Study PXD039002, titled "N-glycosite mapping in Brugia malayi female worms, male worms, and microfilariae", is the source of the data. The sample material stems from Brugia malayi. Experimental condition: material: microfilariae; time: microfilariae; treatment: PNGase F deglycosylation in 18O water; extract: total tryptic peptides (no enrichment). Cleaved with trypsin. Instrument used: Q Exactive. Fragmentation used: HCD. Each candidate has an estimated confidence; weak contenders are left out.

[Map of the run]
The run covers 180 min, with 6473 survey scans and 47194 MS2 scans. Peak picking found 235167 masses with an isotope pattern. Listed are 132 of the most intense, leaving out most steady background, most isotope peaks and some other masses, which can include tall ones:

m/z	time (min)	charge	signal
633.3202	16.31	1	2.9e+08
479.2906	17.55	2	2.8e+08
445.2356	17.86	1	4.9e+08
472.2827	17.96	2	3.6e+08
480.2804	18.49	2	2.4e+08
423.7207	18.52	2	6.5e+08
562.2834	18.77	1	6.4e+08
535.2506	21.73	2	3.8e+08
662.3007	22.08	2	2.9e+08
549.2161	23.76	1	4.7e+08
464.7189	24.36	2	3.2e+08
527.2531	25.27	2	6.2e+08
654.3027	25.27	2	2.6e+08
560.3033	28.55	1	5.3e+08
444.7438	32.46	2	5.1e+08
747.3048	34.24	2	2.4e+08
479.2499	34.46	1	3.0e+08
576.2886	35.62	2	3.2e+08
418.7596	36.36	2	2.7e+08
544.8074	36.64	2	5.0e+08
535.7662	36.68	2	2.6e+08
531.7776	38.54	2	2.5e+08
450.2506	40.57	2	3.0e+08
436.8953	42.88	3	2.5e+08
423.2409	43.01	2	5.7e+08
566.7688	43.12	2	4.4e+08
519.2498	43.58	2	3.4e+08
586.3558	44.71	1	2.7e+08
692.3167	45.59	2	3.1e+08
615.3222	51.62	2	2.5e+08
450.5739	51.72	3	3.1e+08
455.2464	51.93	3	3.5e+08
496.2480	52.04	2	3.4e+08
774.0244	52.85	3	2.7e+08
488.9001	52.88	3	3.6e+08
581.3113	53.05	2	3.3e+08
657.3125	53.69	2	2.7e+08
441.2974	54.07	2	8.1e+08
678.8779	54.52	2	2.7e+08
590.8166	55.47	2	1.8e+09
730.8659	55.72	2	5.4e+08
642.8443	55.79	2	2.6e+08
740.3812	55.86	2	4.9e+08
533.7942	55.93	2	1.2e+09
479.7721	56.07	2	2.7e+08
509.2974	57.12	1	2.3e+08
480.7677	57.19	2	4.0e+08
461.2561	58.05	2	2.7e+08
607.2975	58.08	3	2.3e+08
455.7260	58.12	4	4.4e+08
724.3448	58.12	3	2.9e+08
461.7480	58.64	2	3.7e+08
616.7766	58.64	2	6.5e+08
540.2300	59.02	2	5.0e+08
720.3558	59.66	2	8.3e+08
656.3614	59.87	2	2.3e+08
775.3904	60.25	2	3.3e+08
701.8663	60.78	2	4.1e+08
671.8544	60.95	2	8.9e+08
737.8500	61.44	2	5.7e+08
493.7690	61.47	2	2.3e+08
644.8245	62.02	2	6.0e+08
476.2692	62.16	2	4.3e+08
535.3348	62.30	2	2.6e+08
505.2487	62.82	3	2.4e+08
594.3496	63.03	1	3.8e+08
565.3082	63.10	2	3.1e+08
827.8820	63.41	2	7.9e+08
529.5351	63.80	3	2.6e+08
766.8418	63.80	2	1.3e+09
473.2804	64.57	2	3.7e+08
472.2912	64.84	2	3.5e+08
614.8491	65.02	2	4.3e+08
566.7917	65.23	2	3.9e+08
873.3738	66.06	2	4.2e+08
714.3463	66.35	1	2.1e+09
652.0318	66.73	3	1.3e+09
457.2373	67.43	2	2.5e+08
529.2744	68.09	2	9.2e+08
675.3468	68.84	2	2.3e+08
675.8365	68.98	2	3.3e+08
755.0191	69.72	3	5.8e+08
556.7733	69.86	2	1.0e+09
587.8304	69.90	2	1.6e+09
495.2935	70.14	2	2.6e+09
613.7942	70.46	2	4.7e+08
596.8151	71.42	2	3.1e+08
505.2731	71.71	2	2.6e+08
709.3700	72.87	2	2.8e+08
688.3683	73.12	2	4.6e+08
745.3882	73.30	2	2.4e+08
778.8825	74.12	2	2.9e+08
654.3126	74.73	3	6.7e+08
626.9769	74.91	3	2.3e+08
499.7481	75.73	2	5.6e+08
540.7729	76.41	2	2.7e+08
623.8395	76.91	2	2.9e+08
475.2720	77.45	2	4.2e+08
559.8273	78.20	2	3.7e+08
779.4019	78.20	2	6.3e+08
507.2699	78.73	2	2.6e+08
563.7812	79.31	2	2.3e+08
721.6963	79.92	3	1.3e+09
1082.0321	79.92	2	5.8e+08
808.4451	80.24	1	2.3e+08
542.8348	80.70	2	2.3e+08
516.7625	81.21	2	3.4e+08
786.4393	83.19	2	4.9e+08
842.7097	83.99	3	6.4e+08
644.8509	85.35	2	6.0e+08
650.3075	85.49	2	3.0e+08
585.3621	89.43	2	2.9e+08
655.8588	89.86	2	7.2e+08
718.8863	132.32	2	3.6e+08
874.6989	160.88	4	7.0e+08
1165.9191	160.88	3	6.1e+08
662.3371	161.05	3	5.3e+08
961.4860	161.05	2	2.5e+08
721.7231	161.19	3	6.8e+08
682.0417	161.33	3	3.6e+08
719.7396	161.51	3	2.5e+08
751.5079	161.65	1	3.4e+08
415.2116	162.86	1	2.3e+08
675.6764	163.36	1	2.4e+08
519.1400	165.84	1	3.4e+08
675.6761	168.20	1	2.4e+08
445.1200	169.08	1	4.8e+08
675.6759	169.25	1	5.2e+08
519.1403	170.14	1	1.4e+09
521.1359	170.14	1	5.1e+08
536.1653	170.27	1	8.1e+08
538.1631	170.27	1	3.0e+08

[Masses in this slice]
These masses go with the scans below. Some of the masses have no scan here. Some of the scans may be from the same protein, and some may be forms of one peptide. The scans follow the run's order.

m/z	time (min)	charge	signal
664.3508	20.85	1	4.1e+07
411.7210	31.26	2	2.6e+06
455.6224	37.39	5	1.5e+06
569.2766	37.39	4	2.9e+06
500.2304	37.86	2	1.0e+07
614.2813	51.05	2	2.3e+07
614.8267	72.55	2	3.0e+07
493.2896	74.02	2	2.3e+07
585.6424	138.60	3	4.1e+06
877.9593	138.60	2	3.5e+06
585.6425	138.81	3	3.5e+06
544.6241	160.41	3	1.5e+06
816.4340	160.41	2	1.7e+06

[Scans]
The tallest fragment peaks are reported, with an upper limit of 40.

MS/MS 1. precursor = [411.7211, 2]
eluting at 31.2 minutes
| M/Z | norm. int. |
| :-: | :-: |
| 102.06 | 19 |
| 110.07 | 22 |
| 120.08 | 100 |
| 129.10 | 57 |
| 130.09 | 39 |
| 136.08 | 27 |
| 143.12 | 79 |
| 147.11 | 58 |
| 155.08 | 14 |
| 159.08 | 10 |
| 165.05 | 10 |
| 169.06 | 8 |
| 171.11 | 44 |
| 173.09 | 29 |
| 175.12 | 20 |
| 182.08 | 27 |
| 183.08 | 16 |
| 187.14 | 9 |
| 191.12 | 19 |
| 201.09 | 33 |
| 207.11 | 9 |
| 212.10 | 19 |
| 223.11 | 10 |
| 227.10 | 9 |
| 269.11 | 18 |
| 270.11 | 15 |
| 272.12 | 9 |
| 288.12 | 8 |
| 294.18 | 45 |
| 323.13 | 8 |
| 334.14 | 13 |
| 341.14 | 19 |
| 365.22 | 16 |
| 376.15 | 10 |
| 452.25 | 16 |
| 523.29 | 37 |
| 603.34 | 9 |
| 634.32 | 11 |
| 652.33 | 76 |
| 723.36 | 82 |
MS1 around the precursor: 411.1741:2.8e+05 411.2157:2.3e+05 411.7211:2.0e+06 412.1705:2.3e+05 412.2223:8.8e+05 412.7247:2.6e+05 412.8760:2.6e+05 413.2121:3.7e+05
Leading candidate: VAEASAFK (very high, 99%)
Explained peaks:
102.06: imm(E)
120.08: imm(F)
129.10: y1-H2O
130.09: y1-NH3
143.12: a2
147.11: y1
159.08: internal AS
171.11: b2
173.09: internal AE-CO
183.08: internal AE-H2O
201.09: internal AE
270.11: internal EAS-H2O
272.12: internal AEA
288.12: internal EAS
294.18: y2
365.22: y3
452.25: y4
523.29: y5
634.32: y6-H2O
652.33: y6
723.36: y7

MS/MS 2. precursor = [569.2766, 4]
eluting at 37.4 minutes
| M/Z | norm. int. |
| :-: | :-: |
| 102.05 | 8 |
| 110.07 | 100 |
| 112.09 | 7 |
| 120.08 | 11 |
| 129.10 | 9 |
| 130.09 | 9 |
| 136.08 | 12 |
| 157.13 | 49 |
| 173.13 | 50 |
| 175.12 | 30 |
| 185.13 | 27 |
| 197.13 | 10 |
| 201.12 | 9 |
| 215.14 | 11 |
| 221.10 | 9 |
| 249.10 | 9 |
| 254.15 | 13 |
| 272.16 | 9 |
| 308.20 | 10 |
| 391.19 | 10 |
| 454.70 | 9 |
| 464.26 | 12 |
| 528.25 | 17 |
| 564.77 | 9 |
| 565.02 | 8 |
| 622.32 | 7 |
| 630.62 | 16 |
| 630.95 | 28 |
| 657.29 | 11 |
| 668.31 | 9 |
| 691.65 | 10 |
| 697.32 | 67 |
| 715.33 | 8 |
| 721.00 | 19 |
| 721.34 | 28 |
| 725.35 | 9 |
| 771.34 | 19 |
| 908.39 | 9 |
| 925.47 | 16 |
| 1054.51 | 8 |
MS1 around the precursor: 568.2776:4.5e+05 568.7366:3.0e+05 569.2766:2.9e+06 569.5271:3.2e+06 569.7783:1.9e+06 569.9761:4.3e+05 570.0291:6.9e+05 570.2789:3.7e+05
Leading candidate: LASILNRPEDEQHNEHSER (very high, 99%)
Explained peaks:
102.05: imm(E)
110.07: imm(H)
112.09: imm(R-NH3)
157.13: a2
173.13: internal SI-CO
175.12: y1
185.13: b2
201.12: internal SI
254.15: b3-H2O
272.16: b3
391.19: y3
454.70: y7^2+
528.25: y4
564.77: precursor-H2O^4+
565.02: precursor-NH3^4+
630.62: y15^3+
630.95: y15^3+ 13C
657.29: y5
668.31: y16^3+
697.32: y17^3+
721.00: y18^3+
721.34: y18^3+ 13C
771.34: y6
908.39: y7

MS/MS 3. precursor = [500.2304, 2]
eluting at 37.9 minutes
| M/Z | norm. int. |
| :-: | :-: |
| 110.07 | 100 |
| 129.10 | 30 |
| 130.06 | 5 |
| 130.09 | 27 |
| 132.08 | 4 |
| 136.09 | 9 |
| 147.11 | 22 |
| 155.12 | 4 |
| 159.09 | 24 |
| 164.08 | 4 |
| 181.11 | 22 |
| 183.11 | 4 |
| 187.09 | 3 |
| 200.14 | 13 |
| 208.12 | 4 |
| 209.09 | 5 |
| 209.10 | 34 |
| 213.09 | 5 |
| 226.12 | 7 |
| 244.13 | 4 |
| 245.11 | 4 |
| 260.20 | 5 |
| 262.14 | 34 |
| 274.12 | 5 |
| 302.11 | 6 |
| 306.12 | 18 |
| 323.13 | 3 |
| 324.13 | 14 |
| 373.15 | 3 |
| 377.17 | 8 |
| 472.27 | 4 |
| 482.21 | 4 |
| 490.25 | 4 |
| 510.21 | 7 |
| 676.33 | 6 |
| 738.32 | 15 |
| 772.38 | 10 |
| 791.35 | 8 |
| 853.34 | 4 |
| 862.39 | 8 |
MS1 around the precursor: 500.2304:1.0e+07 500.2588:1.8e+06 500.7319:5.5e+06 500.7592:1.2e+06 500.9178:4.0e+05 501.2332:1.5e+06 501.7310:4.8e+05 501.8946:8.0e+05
Leading candidate: HADWLDDK (very high, 99%)
Explained peaks:
110.07: imm(H)
129.10: y1-H2O
130.09: y1-NH3
147.11: y1
159.09: imm(W)
181.11: a2
209.10: b2
244.13: y2-H2O
245.11: y2-NH3
262.14: y2
274.12: internal DW-CO
302.11: internal DW
306.12: b3-H2O
324.13: b3
373.15: internal ADW
377.17: y3
482.21: a4
490.25: y4
510.21: b4
676.33: y5
738.32: b6
791.35: y6
853.34: b7
862.39: y7

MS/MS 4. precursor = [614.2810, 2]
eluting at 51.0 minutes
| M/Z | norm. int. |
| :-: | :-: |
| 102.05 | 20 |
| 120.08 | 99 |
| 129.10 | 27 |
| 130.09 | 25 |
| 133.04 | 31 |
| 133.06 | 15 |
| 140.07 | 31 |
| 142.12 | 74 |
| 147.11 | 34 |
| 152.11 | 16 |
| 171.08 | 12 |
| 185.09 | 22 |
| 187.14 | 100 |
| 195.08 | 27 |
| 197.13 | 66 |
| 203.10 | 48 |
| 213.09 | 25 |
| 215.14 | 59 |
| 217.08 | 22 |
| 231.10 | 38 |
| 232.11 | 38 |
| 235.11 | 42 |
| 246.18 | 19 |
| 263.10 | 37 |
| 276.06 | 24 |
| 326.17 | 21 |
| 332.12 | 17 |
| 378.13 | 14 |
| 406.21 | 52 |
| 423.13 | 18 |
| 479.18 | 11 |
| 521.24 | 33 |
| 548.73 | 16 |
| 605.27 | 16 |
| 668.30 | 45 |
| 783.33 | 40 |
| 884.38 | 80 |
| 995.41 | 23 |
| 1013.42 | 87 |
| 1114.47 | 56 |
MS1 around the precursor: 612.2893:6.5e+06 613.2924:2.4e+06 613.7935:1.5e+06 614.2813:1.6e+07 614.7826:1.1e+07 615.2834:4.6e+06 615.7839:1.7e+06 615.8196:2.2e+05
Leading candidate: ITETDFDC(+57.02)VK (very high, 99%)
Explained peaks:
102.05: imm(E)
120.08: imm(F)
129.10: y1-H2O
130.09: y1-NH3
133.04: imm(C(cam))
147.11: y1
187.14: a2
197.13: b2-H2O
203.10: internal TE-CO
213.09: internal TE-H2O
215.14: b2
217.08: internal TD
231.10: internal TE
235.11: internal DF-CO
246.18: y2
263.10: internal DF
276.06: internal DC(+57.02)
326.17: b3-H2O
378.13: internal DFD
406.21: y3
423.13: internal FDC(+57.02)
479.18: internal TDFD
521.24: y4
548.73: y9-H2O^2+
605.27: precursor-H2O^2+
668.30: y5
783.33: y6
884.38: y7
995.41: y8-H2O
1013.42: y8
1114.47: y9

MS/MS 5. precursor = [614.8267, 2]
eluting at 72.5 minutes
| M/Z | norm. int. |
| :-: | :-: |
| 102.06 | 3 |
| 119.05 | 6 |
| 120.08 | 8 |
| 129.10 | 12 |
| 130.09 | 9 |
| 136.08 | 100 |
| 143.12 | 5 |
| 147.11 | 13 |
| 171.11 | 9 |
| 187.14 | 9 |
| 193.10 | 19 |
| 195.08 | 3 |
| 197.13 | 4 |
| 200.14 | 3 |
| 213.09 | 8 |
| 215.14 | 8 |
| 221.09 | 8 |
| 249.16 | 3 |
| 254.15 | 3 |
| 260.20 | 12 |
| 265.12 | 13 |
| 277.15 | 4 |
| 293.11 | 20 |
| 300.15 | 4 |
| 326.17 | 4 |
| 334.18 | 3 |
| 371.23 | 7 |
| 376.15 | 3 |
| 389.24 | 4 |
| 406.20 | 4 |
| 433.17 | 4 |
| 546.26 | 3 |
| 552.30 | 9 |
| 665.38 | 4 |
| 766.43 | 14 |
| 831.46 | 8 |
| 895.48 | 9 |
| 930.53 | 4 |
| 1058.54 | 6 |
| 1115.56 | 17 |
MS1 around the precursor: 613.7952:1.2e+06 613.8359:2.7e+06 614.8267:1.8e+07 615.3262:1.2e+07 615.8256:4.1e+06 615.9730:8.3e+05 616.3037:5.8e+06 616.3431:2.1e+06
Leading candidate: IGYETIYEIK (very high, 99%)
Explained peaks:
102.06: imm(E)
129.10: y1-H2O
130.09: y1-NH3
136.08: imm(Y)
143.12: a2
147.11: y1
171.11: b2
187.14: internal TI-CO
193.10: internal GY-CO
197.13: internal TI-H2O
215.14: internal TI
221.09: internal GY
249.16: internal IY-CO
260.20: y2
265.12: internal YE-CO
277.15: internal IY
293.11: internal YE
334.18: b3
371.23: y3-H2O
389.24: y3
406.20: internal IYE
546.26: b5-H2O
552.30: y4
665.38: y5
766.43: y6
895.48: y7
1058.54: y8
1115.56: y9

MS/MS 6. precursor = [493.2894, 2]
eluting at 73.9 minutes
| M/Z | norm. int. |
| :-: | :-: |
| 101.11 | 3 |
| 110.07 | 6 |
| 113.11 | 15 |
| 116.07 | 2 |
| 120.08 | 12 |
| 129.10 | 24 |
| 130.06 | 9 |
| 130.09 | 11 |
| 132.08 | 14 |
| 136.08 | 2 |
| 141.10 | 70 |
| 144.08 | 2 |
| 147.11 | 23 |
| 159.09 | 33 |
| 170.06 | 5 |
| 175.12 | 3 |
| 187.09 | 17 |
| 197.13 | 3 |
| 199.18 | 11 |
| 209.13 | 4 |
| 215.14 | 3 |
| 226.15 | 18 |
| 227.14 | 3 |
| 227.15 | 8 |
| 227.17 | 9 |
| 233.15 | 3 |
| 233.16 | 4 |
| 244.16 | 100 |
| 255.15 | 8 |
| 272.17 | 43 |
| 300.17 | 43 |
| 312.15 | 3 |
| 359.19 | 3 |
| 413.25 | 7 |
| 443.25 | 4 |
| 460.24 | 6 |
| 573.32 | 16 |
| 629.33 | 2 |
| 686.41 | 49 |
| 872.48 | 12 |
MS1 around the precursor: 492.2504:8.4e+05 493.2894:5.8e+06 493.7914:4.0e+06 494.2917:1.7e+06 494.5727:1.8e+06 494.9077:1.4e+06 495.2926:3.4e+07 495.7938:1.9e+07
Leading candidate: IWILTDPK (very high, 99%)
Explained peaks:
101.11: imm(K)
129.10: y1-H2O
130.09: y1-NH3
147.11: y1
159.09: imm(W)
197.13: internal LT-H2O
199.18: internal IL-CO
215.14: internal LT
226.15: y2-H2O
227.14: y2-NH3
227.17: internal IL
244.16: y2
272.17: a2
300.17: b2
359.19: y3
413.25: b3
443.25: internal ILTD
460.24: y4
573.32: y5
686.41: y6
872.48: y7

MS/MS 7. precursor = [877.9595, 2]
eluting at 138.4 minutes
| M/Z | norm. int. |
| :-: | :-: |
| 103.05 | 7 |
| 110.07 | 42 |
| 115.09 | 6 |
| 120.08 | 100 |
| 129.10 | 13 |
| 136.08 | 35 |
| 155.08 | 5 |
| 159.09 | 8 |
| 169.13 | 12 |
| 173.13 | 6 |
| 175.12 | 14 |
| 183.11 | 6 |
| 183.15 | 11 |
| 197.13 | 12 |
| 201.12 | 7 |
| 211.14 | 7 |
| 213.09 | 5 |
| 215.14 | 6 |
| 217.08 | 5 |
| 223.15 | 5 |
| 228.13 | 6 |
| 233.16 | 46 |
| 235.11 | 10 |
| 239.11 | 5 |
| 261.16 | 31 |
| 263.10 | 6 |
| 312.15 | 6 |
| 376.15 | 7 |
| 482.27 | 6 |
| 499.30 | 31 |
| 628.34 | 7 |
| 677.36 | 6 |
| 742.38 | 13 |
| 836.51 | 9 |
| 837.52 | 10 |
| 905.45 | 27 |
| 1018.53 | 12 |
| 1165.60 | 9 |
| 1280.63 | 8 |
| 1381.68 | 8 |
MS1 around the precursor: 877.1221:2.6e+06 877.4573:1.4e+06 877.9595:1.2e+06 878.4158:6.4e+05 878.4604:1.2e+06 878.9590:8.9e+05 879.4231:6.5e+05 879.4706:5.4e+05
Leading candidate: FLLTDFLYNEPLNR (very high, 99%)
Explained peaks:
120.08: imm(F)
136.08: imm(Y)
175.12: y1
183.15: internal PL-CO
197.13: internal LT-H2O
211.14: internal PL
215.14: internal LT
217.08: internal TD
228.13: internal LN
233.16: a2
235.11: internal DF-CO
261.16: b2
263.10: internal DF
482.27: y4-NH3
499.30: y4
628.34: y5
742.38: y6
905.45: y7
1018.53: y8
1165.60: y9
1280.63: y10
1381.68: y11

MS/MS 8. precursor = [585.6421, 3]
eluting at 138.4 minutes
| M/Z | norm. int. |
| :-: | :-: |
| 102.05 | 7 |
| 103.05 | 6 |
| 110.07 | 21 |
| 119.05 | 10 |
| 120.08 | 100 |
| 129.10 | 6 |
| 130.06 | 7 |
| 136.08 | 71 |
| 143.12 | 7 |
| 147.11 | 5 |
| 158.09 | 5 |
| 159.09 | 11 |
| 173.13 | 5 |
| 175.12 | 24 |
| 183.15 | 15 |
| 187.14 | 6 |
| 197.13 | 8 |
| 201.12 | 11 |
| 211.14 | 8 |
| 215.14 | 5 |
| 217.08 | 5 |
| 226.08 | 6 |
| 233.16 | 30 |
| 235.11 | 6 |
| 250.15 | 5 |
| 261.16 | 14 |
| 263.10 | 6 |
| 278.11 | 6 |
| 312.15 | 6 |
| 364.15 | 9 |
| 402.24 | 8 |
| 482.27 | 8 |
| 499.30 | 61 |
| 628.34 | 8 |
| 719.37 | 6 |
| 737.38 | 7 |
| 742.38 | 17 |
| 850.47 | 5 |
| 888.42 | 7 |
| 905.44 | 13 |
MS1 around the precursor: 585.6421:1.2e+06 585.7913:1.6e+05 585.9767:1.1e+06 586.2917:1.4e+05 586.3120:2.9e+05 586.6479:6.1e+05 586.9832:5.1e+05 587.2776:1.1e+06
Same neutral mass as scan 7, in a different charge state and at about the same time. The peaks in common include that scan's b2, y1, y4, y5, y6 and y7.
Leading candidate: FLLTDFLYNEPLNR (very high, 99%)
Explained peaks:
102.05: imm(E)
120.08: imm(F)
136.08: imm(Y)
158.09: y1-NH3
175.12: y1
183.15: internal PL-CO
187.14: internal LT-CO
197.13: internal LT-H2O
211.14: internal PL
215.14: internal LT
217.08: internal TD
233.16: a2
235.11: internal DF-CO
250.15: y4^2+
261.16: b2
263.10: internal DF
278.11: internal YN
364.15: internal TDF
402.24: y3
482.27: y4-NH3
499.30: y4
628.34: y5
719.37: b6-H2O
737.38: b6
742.38: y6
850.47: b7
888.42: y7-NH3
905.44: y7

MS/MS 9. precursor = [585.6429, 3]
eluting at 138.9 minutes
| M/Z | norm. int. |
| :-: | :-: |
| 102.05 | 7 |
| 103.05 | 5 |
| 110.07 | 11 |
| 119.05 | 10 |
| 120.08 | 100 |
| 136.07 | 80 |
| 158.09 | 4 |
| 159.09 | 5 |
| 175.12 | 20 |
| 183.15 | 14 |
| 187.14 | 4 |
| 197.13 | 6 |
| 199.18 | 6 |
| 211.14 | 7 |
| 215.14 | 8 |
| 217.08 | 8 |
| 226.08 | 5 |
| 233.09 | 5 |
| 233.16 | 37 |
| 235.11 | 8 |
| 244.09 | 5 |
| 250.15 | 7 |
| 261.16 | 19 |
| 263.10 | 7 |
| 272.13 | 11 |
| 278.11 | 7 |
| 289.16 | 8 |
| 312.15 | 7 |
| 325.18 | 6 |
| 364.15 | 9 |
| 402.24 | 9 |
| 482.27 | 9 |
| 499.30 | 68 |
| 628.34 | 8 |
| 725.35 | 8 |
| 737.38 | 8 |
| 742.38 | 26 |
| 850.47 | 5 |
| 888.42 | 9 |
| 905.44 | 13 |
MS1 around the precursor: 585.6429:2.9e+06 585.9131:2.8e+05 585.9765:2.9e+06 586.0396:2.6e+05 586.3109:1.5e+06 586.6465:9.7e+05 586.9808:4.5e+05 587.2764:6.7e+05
The same precursor as scan 8. Recurring here: that scan's b7, y1, y3, y4, y4^2+, y5, y6 and y7.
Leading candidate: FLLTDFLYNEPLNR (very high, 99%)
Explained peaks:
102.05: imm(E)
120.08: imm(F)
136.07: imm(Y)
158.09: y1-NH3
175.12: y1
183.15: internal PL-CO
187.14: internal LT-CO
197.13: internal LT-H2O
211.14: internal PL
215.14: internal LT
217.08: internal TD
226.08: internal NE-H2O
233.16: a2
235.11: internal DF-CO
244.09: internal NE
250.15: y4^2+
261.16: b2
263.10: internal DF
272.13: y2-NH3
278.11: internal YN
289.16: y2
325.18: internal PLN
364.15: internal TDF
402.24: y3
482.27: y4-NH3
499.30: y4
628.34: y5
725.35: y6-NH3
737.38: b6
742.38: y6
850.47: b7
888.42: y7-NH3
905.44: y7

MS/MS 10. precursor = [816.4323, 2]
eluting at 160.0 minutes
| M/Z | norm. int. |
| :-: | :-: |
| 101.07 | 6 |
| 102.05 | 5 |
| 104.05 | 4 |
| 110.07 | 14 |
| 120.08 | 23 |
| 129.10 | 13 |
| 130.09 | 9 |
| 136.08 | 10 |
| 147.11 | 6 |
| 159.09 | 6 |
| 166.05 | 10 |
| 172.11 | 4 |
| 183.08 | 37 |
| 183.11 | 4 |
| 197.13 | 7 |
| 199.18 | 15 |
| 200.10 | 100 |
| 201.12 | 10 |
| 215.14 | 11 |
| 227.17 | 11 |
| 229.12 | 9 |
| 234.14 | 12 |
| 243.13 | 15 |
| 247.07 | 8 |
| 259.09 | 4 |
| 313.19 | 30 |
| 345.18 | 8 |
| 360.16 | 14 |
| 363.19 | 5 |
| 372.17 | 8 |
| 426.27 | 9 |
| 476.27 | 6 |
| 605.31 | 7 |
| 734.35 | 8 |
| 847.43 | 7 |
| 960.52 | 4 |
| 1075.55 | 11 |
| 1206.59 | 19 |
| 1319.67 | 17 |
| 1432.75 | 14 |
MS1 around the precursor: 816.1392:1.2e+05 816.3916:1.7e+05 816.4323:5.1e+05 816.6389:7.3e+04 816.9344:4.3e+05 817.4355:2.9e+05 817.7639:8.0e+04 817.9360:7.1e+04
Leading candidate: AQIIMDILEELESK (very high, 99%)
Explained peaks:
101.07: imm(Q)
102.05: imm(E)
104.05: imm(M)
129.10: y1-H2O
130.09: y1-NH3
147.11: y1
172.11: a2
183.08: b2-NH3
199.18: internal II-CO
200.10: b2
201.12: internal DI-CO
215.14: internal LE-CO
227.17: internal II
229.12: internal DI
234.14: y2
243.13: internal LE
247.07: internal MD
259.09: internal EE
313.19: b3
345.18: y3-H2O
360.16: internal IMD
363.19: y3
372.17: internal LEE
426.27: b4
476.27: y4
605.31: y5
734.35: y6
847.43: y7
960.52: y8
1075.55: y9
1206.59: y10
1319.67: y11
1432.75: y12

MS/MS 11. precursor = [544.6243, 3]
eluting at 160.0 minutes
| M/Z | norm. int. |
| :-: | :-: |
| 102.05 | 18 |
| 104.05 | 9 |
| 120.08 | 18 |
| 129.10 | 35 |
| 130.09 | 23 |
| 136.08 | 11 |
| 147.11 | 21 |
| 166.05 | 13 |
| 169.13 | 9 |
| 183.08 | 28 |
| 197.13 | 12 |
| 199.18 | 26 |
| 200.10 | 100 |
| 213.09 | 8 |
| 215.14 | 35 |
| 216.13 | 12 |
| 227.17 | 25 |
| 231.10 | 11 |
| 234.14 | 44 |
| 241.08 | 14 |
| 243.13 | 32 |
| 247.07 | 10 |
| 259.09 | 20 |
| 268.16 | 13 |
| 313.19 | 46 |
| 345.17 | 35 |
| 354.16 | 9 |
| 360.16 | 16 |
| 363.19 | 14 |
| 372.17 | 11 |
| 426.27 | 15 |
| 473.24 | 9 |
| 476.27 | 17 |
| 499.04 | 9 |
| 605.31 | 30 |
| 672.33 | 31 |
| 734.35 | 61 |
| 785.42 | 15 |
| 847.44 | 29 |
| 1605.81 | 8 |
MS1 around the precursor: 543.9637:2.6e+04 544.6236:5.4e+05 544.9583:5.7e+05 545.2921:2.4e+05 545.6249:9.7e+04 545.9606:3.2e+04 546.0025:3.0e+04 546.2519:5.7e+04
The same neutral mass as scan 10, in a different charge state and at about the same time. Shared peaks include scan 10's b4, y1, y2, y3, y4, y5, y6 and y7.
Leading candidate: AQIIMDILEELESK (very high, 99%)
Explained peaks:
102.05: imm(E)
104.05: imm(M)
129.10: y1-H2O
130.09: y1-NH3
147.11: y1
183.08: b2-NH3
199.18: internal II-CO
200.10: b2
215.14: internal LE-CO
216.13: y2-H2O
227.17: internal II
231.10: internal EE-CO
234.14: y2
241.08: internal EE-H2O
243.13: internal LE
247.07: internal MD
259.09: internal EE
313.19: b3
345.17: y3-H2O
354.16: internal LEE-H2O
360.16: internal IMD
363.19: y3
372.17: internal LEE
426.27: b4
473.24: internal IIMD
476.27: y4
605.31: y5
672.33: b6
734.35: y6
785.42: b7
847.44: y7

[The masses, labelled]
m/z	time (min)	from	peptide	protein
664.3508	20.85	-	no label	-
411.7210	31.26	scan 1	VAEASAFK	aralkylamine N-acetyltransferase (A0A5S6PP86)
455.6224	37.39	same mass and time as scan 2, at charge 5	LASILNRPEDEQHNEHSER	aralkylamine N-acetyltransferase (A0A5S6PP86)
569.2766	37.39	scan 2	LASILNRPEDEQHNEHSER	aralkylamine N-acetyltransferase (A0A5S6PP86)
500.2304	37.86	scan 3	HADWLDDK	aralkylamine N-acetyltransferase (A0A5S6PP86)
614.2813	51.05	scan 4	ITETDFDC(+57.02)VK	aralkylamine N-acetyltransferase (A0A5S6PP86)
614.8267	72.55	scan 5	IGYETIYEIK	aralkylamine N-acetyltransferase (A0A5S6PP86)
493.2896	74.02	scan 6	IWILTDPK	aralkylamine N-acetyltransferase (A0A5S6PP86)
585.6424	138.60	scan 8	FLLTDFLYNEPLNR	aralkylamine N-acetyltransferase (A0A5S6PP86)
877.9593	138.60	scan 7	FLLTDFLYNEPLNR	aralkylamine N-acetyltransferase (A0A5S6PP86)
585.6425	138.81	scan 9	FLLTDFLYNEPLNR	aralkylamine N-acetyltransferase (A0A5S6PP86)
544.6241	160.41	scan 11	AQIIMDILEELESK	aralkylamine N-acetyltransferase (A0A5S6PP86)
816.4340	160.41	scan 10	AQIIMDILEELESK	aralkylamine N-acetyltransferase (A0A5S6PP86)

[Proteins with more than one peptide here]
- Scans 1, 2, 3, 4, 5, 6, 7, 8, 9, 10 and 11: 8 peptides of aralkylamine N-acetyltransferase (Bm5112, A0A5S6PP86). These scans cover residues 14-23, 25-38, 79-97, 121-142, 184-191 and 199-216 of its 238 residues.